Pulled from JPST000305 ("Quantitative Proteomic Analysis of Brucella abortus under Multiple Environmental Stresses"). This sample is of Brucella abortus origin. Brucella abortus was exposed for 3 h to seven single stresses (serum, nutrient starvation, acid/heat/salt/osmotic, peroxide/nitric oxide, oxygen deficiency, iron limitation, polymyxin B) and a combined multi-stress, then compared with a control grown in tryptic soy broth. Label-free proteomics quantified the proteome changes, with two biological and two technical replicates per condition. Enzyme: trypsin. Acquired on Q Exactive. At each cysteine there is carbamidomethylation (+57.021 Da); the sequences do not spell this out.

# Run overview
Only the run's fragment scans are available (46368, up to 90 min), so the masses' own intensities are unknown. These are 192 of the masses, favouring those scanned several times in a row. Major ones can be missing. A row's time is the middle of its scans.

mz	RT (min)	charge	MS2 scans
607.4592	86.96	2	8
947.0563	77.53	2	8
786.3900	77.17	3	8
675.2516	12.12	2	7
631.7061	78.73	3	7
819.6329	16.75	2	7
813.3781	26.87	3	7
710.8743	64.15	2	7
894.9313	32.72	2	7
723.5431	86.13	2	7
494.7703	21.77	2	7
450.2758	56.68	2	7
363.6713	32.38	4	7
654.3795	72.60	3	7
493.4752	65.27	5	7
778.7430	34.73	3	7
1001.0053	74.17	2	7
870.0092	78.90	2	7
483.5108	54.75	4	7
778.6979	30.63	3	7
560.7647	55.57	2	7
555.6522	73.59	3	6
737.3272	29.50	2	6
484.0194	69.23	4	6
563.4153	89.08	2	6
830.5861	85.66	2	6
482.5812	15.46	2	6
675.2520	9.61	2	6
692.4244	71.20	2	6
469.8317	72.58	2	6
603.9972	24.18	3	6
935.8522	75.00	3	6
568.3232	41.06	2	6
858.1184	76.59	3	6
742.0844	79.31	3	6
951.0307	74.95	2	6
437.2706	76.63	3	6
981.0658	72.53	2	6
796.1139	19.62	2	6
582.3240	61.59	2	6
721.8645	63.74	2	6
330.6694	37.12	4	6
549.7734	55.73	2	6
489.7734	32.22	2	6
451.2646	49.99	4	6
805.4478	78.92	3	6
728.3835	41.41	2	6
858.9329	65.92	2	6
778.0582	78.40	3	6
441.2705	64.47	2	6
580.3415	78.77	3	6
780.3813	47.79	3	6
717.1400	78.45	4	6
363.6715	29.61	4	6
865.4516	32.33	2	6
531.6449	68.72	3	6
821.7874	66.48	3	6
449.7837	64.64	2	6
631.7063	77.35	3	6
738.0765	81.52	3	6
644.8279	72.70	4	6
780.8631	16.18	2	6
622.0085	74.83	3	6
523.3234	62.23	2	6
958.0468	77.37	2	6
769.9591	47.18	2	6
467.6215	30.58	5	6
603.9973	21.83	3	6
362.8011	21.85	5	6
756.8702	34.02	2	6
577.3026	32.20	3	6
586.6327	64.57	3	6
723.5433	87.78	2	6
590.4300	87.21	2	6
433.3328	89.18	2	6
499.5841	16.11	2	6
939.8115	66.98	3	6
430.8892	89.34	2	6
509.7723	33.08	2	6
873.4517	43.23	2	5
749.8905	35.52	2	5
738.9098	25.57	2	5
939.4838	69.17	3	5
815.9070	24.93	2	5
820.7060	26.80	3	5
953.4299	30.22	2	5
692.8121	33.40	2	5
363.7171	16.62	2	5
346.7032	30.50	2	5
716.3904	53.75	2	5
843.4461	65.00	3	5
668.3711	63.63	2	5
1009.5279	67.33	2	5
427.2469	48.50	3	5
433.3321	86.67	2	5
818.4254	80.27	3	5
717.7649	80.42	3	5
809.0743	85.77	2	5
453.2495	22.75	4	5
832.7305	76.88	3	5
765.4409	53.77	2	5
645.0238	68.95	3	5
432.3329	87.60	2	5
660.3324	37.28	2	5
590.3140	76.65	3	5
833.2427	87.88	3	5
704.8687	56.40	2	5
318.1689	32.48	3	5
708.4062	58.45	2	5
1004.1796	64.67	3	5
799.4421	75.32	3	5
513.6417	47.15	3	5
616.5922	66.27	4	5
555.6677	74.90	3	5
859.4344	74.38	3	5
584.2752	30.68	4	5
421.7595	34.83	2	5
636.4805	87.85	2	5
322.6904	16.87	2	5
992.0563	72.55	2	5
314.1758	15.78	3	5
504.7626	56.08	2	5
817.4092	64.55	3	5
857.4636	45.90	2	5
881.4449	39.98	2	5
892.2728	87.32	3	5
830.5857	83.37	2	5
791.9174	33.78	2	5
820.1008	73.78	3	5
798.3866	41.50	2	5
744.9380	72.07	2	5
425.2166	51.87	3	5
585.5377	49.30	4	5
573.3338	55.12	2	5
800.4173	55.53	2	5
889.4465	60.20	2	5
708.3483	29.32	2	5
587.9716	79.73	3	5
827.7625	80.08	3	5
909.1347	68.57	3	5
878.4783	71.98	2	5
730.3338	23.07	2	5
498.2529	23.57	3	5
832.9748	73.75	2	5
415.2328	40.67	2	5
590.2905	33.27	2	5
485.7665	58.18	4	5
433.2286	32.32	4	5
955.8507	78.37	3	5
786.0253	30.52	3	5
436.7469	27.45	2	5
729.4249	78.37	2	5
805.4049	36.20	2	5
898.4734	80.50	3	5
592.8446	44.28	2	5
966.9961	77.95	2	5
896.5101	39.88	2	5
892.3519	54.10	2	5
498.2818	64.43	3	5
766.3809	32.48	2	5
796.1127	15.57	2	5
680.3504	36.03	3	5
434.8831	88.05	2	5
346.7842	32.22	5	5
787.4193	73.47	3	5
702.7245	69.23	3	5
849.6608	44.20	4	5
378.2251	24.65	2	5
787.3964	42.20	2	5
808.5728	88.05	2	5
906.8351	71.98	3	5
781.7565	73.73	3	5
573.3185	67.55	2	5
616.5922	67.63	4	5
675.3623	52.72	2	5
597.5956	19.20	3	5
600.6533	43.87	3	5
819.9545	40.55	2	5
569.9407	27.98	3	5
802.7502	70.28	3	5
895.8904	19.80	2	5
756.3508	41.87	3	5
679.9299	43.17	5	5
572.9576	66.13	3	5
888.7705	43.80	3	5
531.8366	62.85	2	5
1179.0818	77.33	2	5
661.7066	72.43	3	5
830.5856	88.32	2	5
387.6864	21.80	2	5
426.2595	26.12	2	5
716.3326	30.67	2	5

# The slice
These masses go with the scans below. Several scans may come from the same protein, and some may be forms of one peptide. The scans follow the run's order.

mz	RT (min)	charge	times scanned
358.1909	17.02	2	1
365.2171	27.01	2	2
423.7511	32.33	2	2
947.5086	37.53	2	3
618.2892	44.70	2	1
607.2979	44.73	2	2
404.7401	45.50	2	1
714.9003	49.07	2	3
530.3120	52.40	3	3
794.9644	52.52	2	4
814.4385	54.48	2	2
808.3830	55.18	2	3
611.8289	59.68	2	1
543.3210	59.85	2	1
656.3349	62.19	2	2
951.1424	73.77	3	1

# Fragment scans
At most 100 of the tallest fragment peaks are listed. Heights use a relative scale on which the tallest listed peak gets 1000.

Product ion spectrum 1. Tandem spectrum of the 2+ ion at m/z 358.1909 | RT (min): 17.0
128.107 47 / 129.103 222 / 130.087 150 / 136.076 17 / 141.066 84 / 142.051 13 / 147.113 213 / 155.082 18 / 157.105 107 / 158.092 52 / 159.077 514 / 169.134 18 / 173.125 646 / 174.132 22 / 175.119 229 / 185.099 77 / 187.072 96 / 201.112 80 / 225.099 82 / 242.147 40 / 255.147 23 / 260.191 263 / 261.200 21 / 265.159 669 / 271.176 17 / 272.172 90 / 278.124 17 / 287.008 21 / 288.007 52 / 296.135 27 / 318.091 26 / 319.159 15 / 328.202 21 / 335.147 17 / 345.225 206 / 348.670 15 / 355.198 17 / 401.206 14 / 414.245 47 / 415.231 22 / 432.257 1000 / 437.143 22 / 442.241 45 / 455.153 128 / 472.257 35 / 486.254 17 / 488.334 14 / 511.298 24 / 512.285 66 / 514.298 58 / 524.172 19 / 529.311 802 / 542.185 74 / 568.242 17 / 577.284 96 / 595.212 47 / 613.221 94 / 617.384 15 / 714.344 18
Peak labels:
* 175.119 = y1 +R
* 345.225 = y3 +GL
* 432.257 = y4 +S
* 529.311 = y5 +P
* 265.159 = y5(2+)
* 187.072 = b2 +DA
* 158.092 = y1-NH3
* 271.176 = y2-NH3
* 328.202 = y3-NH3
* 414.245 = y4-H2O
* 415.231 = y4-NH3
* 511.298 = y5-H2O
* 512.285 = y5-NH3
* 159.077 = a2
* 355.198 = int PSGL
Sequences that fit:
1. DAPSGLR | 0.95
Source protein: phosphoserine transaminase (serC, Q57BJ3)

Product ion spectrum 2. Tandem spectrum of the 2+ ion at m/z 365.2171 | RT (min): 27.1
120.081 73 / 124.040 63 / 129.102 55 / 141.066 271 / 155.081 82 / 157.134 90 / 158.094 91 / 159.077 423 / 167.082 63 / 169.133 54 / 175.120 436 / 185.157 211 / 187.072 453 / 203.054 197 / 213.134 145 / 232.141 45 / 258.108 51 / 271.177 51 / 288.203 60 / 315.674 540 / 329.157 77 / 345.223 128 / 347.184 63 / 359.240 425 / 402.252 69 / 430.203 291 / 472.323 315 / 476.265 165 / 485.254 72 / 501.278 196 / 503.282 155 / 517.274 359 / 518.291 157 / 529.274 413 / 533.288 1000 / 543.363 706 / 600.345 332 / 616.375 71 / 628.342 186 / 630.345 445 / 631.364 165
Peak labels:
* 175.120 = y1 +R
* 288.203 = y2 +L
* 359.240 = y3 +A
* 472.323 = y4 +I
* 543.363 = y5 +A
* 187.072 = b2 +GE
* 258.108 = b3 +A
* 158.094 = y1-NH3
* 271.177 = y2-NH3
* 159.077 = a2
Sequences that fit:
1. GEAIALR | 0.99
Source protein: Protein-methionine-sulfoxide reductase heme-binding subunit MsrQ (msrQ, Q579K4)

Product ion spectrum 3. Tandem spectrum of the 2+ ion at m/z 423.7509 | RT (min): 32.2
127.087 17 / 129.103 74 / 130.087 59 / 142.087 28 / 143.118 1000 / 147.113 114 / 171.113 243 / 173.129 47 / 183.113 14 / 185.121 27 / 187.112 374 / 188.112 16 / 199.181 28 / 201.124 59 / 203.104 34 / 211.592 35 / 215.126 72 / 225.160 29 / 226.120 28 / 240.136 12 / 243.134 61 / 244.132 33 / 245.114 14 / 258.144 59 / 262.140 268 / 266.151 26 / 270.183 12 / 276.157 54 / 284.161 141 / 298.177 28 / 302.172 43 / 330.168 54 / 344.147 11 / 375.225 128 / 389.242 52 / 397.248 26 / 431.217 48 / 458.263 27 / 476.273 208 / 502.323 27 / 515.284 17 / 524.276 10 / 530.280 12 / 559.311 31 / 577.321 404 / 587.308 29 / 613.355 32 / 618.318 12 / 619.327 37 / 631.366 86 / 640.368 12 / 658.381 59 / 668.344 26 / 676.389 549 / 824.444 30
Peak labels:
* 147.113 = y1 +K
* 262.140 = y2 +D
* 375.225 = y3 +L
* 476.273 = y4 +T
* 577.321 = y5 +T
* 676.389 = y6 +V
* 171.113 = b2 +GI
* 270.183 = b3 +V
* 129.103 = y1-H2O
* 130.087 = y1-NH3
* 244.132 = y2-H2O
* 245.114 = y2-NH3
* 458.263 = y4-H2O
* 559.311 = y5-H2O
* 658.381 = y6-H2O
* 143.118 = a2
* 173.129 = int VT-CO
* 183.113 = int VT-H2O
* 201.124 = int VT
* 203.104 = int TT
* 284.161 = int VTT-H2O
* 302.172 = int VTT
* 330.168 = int TLD
* 431.217 = int TTLD
Sequences that fit:
1. GIVTTLDK | 0.99
Source protein: phosphoserine transaminase (serC, Q57BJ3)
Probably co-isolated: DVEIIEK (2+, m/z 423.24): y2 276.157, b3 344.147, y3 389.242, y4 502.323, y5 631.366

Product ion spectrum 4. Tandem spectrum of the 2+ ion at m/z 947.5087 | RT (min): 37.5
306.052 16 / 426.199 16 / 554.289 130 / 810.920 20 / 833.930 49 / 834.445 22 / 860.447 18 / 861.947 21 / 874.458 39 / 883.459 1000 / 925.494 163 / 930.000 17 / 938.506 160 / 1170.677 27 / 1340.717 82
Peak labels: nothing assigned
Sequences that fit: no peptide assigned

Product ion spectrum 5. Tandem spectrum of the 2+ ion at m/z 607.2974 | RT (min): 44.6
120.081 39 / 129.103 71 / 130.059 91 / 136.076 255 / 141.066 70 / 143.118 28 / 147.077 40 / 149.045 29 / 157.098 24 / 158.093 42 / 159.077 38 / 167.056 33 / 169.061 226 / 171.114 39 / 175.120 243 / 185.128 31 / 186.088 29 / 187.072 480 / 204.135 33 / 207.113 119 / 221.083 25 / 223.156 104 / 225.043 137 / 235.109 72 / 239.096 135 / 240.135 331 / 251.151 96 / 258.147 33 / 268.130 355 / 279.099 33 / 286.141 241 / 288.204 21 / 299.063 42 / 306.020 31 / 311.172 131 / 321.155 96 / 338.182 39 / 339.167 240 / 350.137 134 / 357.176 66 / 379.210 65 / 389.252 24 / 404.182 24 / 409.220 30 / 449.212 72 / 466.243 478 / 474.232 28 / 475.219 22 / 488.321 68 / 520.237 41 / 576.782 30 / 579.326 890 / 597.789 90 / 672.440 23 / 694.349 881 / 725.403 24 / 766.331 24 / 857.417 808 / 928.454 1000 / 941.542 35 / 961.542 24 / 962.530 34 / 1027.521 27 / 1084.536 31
Peak labels:
* 175.120 = y1 +R
* 338.182 = y2 +Y
* 409.220 = y3 +A
* 466.243 = y4 +G
* 579.326 = y5 +I
* 694.349 = y6 +D
* 857.417 = y7 +Y
* 928.454 = y8 +A
* 1027.521 = y9 +V
* 1084.536 = y10 +G
* 187.072 = b2 +EG
* 286.141 = b3 +V
* 357.176 = b4 +A
* 520.237 = b5 +Y
* 158.093 = y1-NH3
* 321.155 = y2-NH3
* 449.212 = y4-NH3
* 169.061 = b2-H2O
* 268.130 = b3-H2O
* 339.167 = b4-H2O
* 159.077 = a2
* 258.147 = a3
* 129.103 = int GV-CO
* 143.118 = int VA-CO
* 157.098 = int GV
* 171.114 = int VA
* 207.113 = int AY-CO
* 235.109 = int AY
* 279.099 = int YD
* 350.137 = int AYD
* 136.076 = Y immonium
Sequences that fit:
1. EGVAYDIGAYR | 0.99
Source protein: phosphoserine transaminase (serC, Q57BJ3)

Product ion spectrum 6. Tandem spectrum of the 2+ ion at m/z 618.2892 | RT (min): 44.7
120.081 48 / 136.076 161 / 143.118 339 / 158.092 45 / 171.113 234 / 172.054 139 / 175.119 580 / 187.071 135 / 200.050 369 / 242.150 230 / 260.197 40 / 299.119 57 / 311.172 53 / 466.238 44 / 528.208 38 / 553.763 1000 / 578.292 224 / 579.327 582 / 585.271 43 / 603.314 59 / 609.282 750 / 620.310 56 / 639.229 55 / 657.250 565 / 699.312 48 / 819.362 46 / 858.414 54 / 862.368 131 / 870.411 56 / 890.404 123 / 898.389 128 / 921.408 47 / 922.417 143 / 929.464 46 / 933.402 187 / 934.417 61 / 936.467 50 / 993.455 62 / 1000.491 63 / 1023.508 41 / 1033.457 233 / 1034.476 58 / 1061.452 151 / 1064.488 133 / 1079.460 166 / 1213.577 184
Compared with scan 5, this peptide measures about 21.98 Da heavier. Recurring here: scan 5's b2, y1, y4 and y5.
Peak labels:
* 175.119 = y1 +R
* 466.238 = y4 +GAY
* 579.327 = y5 +I
* 553.763 = y10(2+)
* 187.071 = b2 +EG
* 657.250 = b6
* 898.389 = b9 +IGA
* 1061.452 = b10 +Y
* 158.092 = y1-NH3
* 699.312 = y6-NH3
* 862.368 = y7-NH3
* 933.402 = y8-NH3
* 639.229 = b6-H2O
* 1033.457 = a10
* 609.282 = prec-H2O(2+)
* 143.118 = int VA-CO
* 171.113 = int VA
* 242.150 = int IGA
* 136.076 = Y immonium
Sequences that fit:
1. EGVAYDIGAYR and a sodium ion in place of a proton (+21.982 Da), position not fixed by the fragments | 0.90
Source protein: phosphoserine transaminase (serC, Q57BJ3)

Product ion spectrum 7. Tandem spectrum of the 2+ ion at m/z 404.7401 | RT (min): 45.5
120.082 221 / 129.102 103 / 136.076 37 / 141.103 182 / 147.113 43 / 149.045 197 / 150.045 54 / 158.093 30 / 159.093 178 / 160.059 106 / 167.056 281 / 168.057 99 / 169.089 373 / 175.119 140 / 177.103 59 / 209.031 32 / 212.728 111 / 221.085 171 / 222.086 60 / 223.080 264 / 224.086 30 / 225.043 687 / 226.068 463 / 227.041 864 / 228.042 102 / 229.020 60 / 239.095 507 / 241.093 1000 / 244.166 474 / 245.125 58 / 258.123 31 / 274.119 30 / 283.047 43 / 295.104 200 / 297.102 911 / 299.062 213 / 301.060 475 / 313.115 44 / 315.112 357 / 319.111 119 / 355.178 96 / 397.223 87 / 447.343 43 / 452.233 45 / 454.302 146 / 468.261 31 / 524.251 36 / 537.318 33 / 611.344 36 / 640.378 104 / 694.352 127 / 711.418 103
Peak labels:
* 147.113 = y1 +K
* 244.166 = y2 +P
* 454.302 = y4 +PL
* 640.378 = y5 +W
* 711.418 = y6 +A
* 355.178 = b3 +PAW
* 452.233 = b4 +P
* 129.102 = y1-H2O
* 141.103 = a2
* 159.093 = W immonium
Sequences that fit:
1. PAWPLPK | 0.90
Source protein: phosphoserine transaminase (serC, Q57BJ3)

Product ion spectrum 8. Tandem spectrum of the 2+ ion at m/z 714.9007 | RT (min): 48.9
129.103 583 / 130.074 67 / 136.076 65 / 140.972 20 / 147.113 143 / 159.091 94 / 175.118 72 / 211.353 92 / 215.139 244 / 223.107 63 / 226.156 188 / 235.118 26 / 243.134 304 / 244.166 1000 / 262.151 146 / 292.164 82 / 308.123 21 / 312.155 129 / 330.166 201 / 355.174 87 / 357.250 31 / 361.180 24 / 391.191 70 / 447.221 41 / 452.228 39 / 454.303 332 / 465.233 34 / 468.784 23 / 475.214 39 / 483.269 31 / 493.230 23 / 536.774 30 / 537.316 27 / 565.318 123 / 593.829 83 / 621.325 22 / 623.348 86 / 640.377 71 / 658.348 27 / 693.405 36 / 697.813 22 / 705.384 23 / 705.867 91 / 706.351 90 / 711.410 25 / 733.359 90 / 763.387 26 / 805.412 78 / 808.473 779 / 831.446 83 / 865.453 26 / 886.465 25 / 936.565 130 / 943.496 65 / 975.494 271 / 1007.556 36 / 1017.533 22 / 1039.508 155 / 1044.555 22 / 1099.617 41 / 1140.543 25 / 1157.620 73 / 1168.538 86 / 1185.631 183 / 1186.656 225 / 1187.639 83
Compared with scan 7, this peptide measures about 620.32 Da heavier. Shared peaks include that scan's y1, y2, y4, y5 and y6. Shifted by that mass: scan 7's b3 to 975.494 (b8 here).
Peak labels:
* 147.113 = y1 +K
* 244.166 = y2 +P
* 357.250 = y3 +L
* 454.303 = y4 +P
* 640.377 = y5 +W
* 711.410 = y6 +A
* 808.473 = y7 +P
* 936.565 = y8 +K
* 468.784 = y8(2+)
* 1099.617 = y9 +Y
* 1186.656 = y10 +S
* 593.829 = y10(2+)
* 658.348 = y11(2+) +E
* 243.134 = b2 +LE
* 330.166 = b3 +S
* 493.230 = b4 +Y
* 621.325 = b5 +K
* 975.494 = b8 +PAW
* 536.774 = b9(2+) +P
* 1185.631 = b10 +L
* 129.103 = y1-H2O
* 226.156 = y2-H2O
* 623.348 = y5-NH3
* 312.155 = b3-H2O
* 475.214 = b4-H2O
* 215.139 = a2
* 465.233 = a4
* 292.164 = int YK
* 355.174 = int PAW
* 452.228 = int PAWP
* 483.269 = int KPAW
* 136.076 = Y immonium
* 159.091 = W immonium
Sequences that fit:
1. LESYKPAWPLPK | 0.99
Source protein: phosphoserine transaminase (serC, Q57BJ3)

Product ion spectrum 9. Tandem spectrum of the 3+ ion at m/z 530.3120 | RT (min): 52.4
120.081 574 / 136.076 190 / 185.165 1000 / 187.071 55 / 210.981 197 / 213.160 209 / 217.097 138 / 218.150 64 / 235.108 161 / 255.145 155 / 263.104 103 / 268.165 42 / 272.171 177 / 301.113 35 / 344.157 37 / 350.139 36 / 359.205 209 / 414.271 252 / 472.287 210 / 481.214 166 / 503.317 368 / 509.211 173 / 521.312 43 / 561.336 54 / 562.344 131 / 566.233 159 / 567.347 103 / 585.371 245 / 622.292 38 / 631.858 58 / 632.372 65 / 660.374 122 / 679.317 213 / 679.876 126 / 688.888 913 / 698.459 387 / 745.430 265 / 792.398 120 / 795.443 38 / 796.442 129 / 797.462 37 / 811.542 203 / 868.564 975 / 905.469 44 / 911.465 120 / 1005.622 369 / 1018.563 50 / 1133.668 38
Peak labels:
* 272.171 = y2 +PR
* 359.205 = y3 +S
* 472.287 = y4 +L
* 585.371 = y5 +I
* 698.459 = y6 +L
* 811.542 = y7 +I
* 868.564 = y8 +G
* 1005.622 = y9 +H
* 503.317 = y9(2+)
* 1133.668 = y11 +GA
* 567.347 = y11(2+)
* 631.858 = y12(2+) +E
* 660.374 = y13(2+) +G
* 688.888 = y14(2+) +G
* 745.430 = y15(2+) +L
* 213.160 = b2 +VL
* 255.145 = y2-NH3
* 679.876 = y14-H2O(2+)
* 185.165 = a2
* 187.071 = int GE
* 301.113 = int GGEG
Sequences that fit:
1. VLGGEGAHGILILSPR | 0.99
Source protein: phosphoserine transaminase (serC, Q57BJ3)

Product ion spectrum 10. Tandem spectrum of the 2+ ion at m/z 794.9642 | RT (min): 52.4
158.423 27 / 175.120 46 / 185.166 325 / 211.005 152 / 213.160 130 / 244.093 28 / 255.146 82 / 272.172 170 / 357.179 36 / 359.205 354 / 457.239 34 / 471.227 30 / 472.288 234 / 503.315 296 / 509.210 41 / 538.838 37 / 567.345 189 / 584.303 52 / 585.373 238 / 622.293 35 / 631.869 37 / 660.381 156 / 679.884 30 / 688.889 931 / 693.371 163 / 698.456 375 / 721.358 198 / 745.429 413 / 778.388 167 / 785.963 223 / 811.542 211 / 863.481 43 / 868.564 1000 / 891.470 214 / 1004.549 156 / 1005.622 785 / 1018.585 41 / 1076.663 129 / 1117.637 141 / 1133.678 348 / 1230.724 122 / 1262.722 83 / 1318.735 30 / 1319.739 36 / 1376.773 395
The same neutral mass as scan 9, in a different charge state and at about the same time. The peaks in common include that scan's y9, y9(2+), y11, y11(2+), y12(2+), y13(2+), y14(2+) and y15(2+).
Peak labels:
* 175.120 = y1 +R
* 272.172 = y2 +P
* 359.205 = y3 +S
* 472.288 = y4 +L
* 585.373 = y5 +I
* 698.456 = y6 +L
* 811.542 = y7 +I
* 868.564 = y8 +G
* 1005.622 = y9 +H
* 503.315 = y9(2+)
* 1076.663 = y10 +A
* 538.838 = y10(2+)
* 1133.678 = y11 +G
* 567.345 = y11(2+)
* 1262.722 = y12 +E
* 631.869 = y12(2+)
* 1319.739 = y13 +G
* 660.381 = y13(2+)
* 1376.773 = y14 +G
* 688.889 = y14(2+)
* 745.429 = y15(2+) +L
* 213.160 = b2 +VL
* 584.303 = b7
* 721.358 = b8 +H
* 778.388 = b9 +G
* 891.470 = b10 +I
* 1004.549 = b11 +L
* 1117.637 = b12 +I
* 1230.724 = b13 +L
* 255.146 = y2-NH3
* 679.884 = y14-H2O(2+)
* 185.166 = a2
* 693.371 = a8
* 863.481 = a10
* 785.963 = prec-H2O(2+)
* 244.093 = int GGE
* 357.179 = int LGGE
Sequences that fit:
1. VLGGEGAHGILILSPR | 0.99
Source protein: phosphoserine transaminase (serC, Q57BJ3)

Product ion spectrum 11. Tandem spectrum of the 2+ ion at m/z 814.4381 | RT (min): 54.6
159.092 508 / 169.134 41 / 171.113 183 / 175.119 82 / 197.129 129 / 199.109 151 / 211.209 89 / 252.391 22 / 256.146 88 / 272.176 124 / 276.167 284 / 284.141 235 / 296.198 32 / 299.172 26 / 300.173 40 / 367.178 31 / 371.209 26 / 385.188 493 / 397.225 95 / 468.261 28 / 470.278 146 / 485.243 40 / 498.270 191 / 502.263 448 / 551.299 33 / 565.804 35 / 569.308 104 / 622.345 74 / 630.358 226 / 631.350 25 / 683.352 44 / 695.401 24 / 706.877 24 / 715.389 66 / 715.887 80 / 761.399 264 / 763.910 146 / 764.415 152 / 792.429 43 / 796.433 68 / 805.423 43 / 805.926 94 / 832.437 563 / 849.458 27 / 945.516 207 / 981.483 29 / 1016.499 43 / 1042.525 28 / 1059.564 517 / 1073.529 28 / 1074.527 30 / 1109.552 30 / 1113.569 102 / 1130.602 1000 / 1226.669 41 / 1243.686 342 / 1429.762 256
Peak labels:
* 175.119 = y1 +R
* 276.167 = y2 +T
* 502.263 = y4 +PE
* 630.358 = y5 +K
* 761.399 = y6 +M
* 832.437 = y7 +A
* 945.516 = y8 +L
* 1059.564 = y9 +N
* 1130.602 = y10 +A
* 565.804 = y10(2+)
* 1243.686 = y11 +I
* 622.345 = y11(2+)
* 1429.762 = y12 +W
* 715.389 = y12(2+)
* 763.910 = y13(2+) +P
* 199.109 = b2 +TP
* 385.188 = b3 +W
* 498.270 = b4 +I
* 569.308 = b5 +A
* 683.352 = b6 +N
* 796.433 = b7 +L
* 1113.569 = y10-NH3
* 1226.669 = y11-NH3
* 706.877 = y12-NH3(2+)
* 367.178 = b3-H2O
* 551.299 = b5-H2O
* 849.458 = b8-H2O
* 981.483 = b9-NH3
* 171.113 = a2
* 470.278 = a4
* 805.926 = prec-NH3(2+)
* 256.146 = int PW-CO
* 272.176 = int WI-CO
* 284.141 = int PW
* 299.172 = int IAN
* 300.173 = int WI
* 371.209 = int WIA
* 397.225 = int PWI
* 468.261 = int PWIA
* 159.092 = W immonium
* 715.887 = y12(2+) 13C
* 764.415 = y13(2+) 13C
Sequences that fit:
1. TPWIANLAMKPETR | 0.99
Source protein: phosphoserine transaminase (serC, Q57BJ3)

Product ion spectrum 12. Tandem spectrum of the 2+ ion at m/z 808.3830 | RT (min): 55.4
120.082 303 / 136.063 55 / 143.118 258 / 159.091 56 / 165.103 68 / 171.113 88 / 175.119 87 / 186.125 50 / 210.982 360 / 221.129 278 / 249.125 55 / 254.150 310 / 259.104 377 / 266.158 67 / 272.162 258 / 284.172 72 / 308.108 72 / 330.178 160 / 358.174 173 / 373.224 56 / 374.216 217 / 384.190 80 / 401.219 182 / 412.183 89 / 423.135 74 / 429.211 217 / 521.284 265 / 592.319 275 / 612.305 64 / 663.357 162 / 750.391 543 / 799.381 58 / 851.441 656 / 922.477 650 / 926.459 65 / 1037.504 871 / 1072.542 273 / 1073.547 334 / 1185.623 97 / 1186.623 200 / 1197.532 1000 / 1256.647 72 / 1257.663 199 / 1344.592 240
Peak labels:
* 175.119 = y1 +R
* 374.216 = y3 +AQ
* 521.284 = y4 +F
* 592.319 = y5 +A
* 663.357 = y6 +A
* 750.391 = y7 +S
* 851.441 = y8 +T
* 922.477 = y9 +A
* 1037.504 = y10 +D
* 1197.532 = y11 +C
* 1344.592 = y12 +F
* 171.113 = b2 +GL
* 272.162 = b3 +T
* 254.150 = b3-H2O
* 401.219 = b4-H2O
* 143.118 = a2
* 799.381 = prec-H2O(2+)
* 221.129 = int TF-CO
* 249.125 = int TF
* 308.108 = int FC
* 423.135 = int FCD
* 120.082 = F immonium
Sequences that fit:
1. GLTFCDATSAAFAQR | 0.99
Source protein: phosphoserine transaminase (serC, Q57BJ3)

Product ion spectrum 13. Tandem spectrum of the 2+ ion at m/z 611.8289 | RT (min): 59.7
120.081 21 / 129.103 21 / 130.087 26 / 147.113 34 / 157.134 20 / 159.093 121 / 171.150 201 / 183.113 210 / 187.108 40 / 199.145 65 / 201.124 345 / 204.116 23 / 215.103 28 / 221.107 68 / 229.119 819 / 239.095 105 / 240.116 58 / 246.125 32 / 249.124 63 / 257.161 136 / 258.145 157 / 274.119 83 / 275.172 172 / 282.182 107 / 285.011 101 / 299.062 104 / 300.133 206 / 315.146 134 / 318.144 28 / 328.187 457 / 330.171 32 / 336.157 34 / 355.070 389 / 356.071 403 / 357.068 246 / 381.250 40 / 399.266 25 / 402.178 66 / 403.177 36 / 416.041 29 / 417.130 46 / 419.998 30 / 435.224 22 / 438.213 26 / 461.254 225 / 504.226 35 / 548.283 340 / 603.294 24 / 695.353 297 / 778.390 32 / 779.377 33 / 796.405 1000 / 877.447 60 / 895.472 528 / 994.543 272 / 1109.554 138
Peak labels:
* 147.113 = y1 +K
* 275.172 = y2 +Q
* 461.254 = y3 +W
* 548.283 = y4 +S
* 695.353 = y5 +F
* 796.405 = y6 +T
* 895.472 = y7 +V
* 994.543 = y8 +V
* 1109.554 = y9 +D
* 229.119 = b2 +LD
* 328.187 = b3 +V
* 129.103 = y1-H2O
* 130.087 = y1-NH3
* 257.161 = y2-H2O
* 258.145 = y2-NH3
* 778.390 = y6-H2O
* 779.377 = y6-NH3
* 877.447 = y7-H2O
* 201.124 = a2
* 171.150 = int VV-CO
* 187.108 = int DV-CO
* 199.145 = int VV
* 215.103 = int DV
* 246.125 = int SW-CO
* 249.124 = int TF
* 274.119 = int SW
* 315.146 = int WQ
* 318.144 = int TFS-H2O
* 336.157 = int TFS
* 402.178 = int SWQ
* 435.224 = int VTFS
* 120.081 = F immonium
* 159.093 = W immonium
Sequences that fit:
1. LDVVTFSWQK | 0.99
Source protein: phosphoserine transaminase (serC, Q57BJ3)

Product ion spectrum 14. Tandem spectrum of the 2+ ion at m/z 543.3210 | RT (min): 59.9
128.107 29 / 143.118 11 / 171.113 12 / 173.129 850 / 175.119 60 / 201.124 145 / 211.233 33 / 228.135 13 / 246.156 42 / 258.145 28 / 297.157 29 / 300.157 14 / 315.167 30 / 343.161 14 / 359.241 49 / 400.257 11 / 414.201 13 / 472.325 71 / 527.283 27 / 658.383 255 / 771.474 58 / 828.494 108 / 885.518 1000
Peak labels:
* 175.119 = y1 +R
* 246.156 = y2 +A
* 359.241 = y3 +I
* 472.325 = y4 +L
* 658.383 = y6 +DA
* 771.474 = y7 +L
* 828.494 = y8 +G
* 885.518 = y9 +G
* 201.124 = b2 +SL
* 258.145 = b3 +G
* 315.167 = b4 +G
* 297.157 = b4-H2O
* 173.129 = a2
* 143.118 = int LG-CO
* 171.113 = int LG
* 228.135 = int LGG
* 300.157 = int LDA
* 343.161 = int GGLD
Sequences that fit:
1. SLGGLDALIAR | 0.99
Source protein: phosphoserine transaminase (serC, Q57BJ3)

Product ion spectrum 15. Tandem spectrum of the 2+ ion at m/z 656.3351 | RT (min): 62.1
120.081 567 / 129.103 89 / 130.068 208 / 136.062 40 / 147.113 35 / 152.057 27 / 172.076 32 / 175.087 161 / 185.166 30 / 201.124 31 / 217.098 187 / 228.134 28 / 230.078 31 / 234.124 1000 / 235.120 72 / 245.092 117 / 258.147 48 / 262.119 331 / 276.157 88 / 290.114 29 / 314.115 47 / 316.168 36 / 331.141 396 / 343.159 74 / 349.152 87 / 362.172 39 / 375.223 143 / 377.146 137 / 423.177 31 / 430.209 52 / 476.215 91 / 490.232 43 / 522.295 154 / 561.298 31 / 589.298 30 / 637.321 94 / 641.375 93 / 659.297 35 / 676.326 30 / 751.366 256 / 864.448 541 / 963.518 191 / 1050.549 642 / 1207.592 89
Peak labels:
* 147.113 = y1 +K
* 276.157 = y2 +E
* 375.223 = y3 +V
* 522.295 = y4 +F
* 637.321 = y5 +D
* 751.366 = y6 +N
* 864.448 = y7 +L
* 963.518 = y8 +V
* 1050.549 = y9 +S
* 262.119 = b2 +NF
* 349.152 = b3 +S
* 561.298 = b5 +VL
* 129.103 = y1-H2O
* 258.147 = y2-H2O
* 245.092 = b2-NH3
* 331.141 = b3-H2O
* 430.209 = b4-H2O
* 234.124 = a2
* 228.134 = int LN
* 230.078 = int ND
* 343.159 = int LND
* 362.172 = int DFV
* 377.146 = int NDF
* 476.215 = int NDFV
* 490.232 = int LNDF
* 120.081 = F immonium
Sequences that fit:
1. NFSVLNDFVEK | 0.99
Source protein: phosphoserine transaminase (serC, Q57BJ3)

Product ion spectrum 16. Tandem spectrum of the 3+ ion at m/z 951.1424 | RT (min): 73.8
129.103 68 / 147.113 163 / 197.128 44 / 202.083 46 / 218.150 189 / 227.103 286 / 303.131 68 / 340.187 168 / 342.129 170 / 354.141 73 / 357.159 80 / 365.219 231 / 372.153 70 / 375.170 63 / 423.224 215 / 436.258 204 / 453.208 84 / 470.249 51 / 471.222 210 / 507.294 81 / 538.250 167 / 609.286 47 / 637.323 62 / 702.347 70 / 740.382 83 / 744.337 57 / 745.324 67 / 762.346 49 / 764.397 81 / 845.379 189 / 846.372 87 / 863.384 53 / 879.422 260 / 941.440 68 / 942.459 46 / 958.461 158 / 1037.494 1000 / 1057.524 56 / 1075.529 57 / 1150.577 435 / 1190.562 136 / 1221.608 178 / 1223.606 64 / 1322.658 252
Peak labels:
* 147.113 = y1 +K
* 218.150 = y2 +A
* 365.219 = y3 +F
* 436.258 = y4 +A
* 507.294 = y5 +A
* 764.397 = y7 +EQ
* 879.422 = y8 +D
* 1037.494 = y10 +SA
* 1150.577 = y11 +L
* 1221.608 = y12 +A
* 1322.658 = y13 +T
* 202.083 = b2 +SN
* 303.131 = b3 +T
* 762.346 = b7
* 863.384 = b8 +T
* 1190.562 = b11 +IVD
* 129.103 = y1-H2O
* 372.153 = b4-H2O
* 471.222 = b5-H2O
* 744.337 = b7-H2O
* 745.324 = b7-NH3
* 845.379 = b8-H2O
* 846.372 = b8-NH3
* 958.461 = b9-H2O
* 1057.524 = b10-H2O
* 227.103 = int PE
* 340.187 = int PEI
* 342.129 = int DPE
* 357.159 = int CLT-H2O
* 375.170 = int CLT
Sequences that fit:
1. SNTSVCLTIVDPEITALSADEQAAFAK | 0.99
Source protein: phosphoserine transaminase (serC, Q57BJ3)

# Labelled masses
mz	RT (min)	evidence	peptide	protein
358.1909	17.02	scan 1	DAPSGLR	serC
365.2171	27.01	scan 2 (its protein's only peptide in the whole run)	GEAIALR	msrQ (rests on one peptide)
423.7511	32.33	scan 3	GIVTTLDK	serC
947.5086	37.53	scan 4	unknown	-
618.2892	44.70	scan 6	EGVAYDIGAYR with a sodium ion in place of a proton (+21.982 Da) (unlocalised)	serC
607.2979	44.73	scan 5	EGVAYDIGAYR	serC
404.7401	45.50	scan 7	PAWPLPK	serC
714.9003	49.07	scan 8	LESYKPAWPLPK	serC
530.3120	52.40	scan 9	VLGGEGAHGILILSPR	serC
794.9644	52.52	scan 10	VLGGEGAHGILILSPR	serC
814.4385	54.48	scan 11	TPWIANLAMKPETR	serC
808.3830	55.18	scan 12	GLTFCDATSAAFAQR	serC
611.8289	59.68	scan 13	LDVVTFSWQK	serC
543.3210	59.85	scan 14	SLGGLDALIAR	serC
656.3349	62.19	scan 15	NFSVLNDFVEK	serC
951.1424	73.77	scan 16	SNTSVCLTIVDPEITALSADEQAAFAK	serC

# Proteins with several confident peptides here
- Scans 1, 3, 5, 6, 7, 8, 9, 10, 11, 12, 13, 14, 15 and 16: 12 peptides of phosphoserine transaminase (serC, Q57BJ3). These scans cover residues 165-179, 185-210, 215-226, 266-276 and 280-357 of its 391 residues.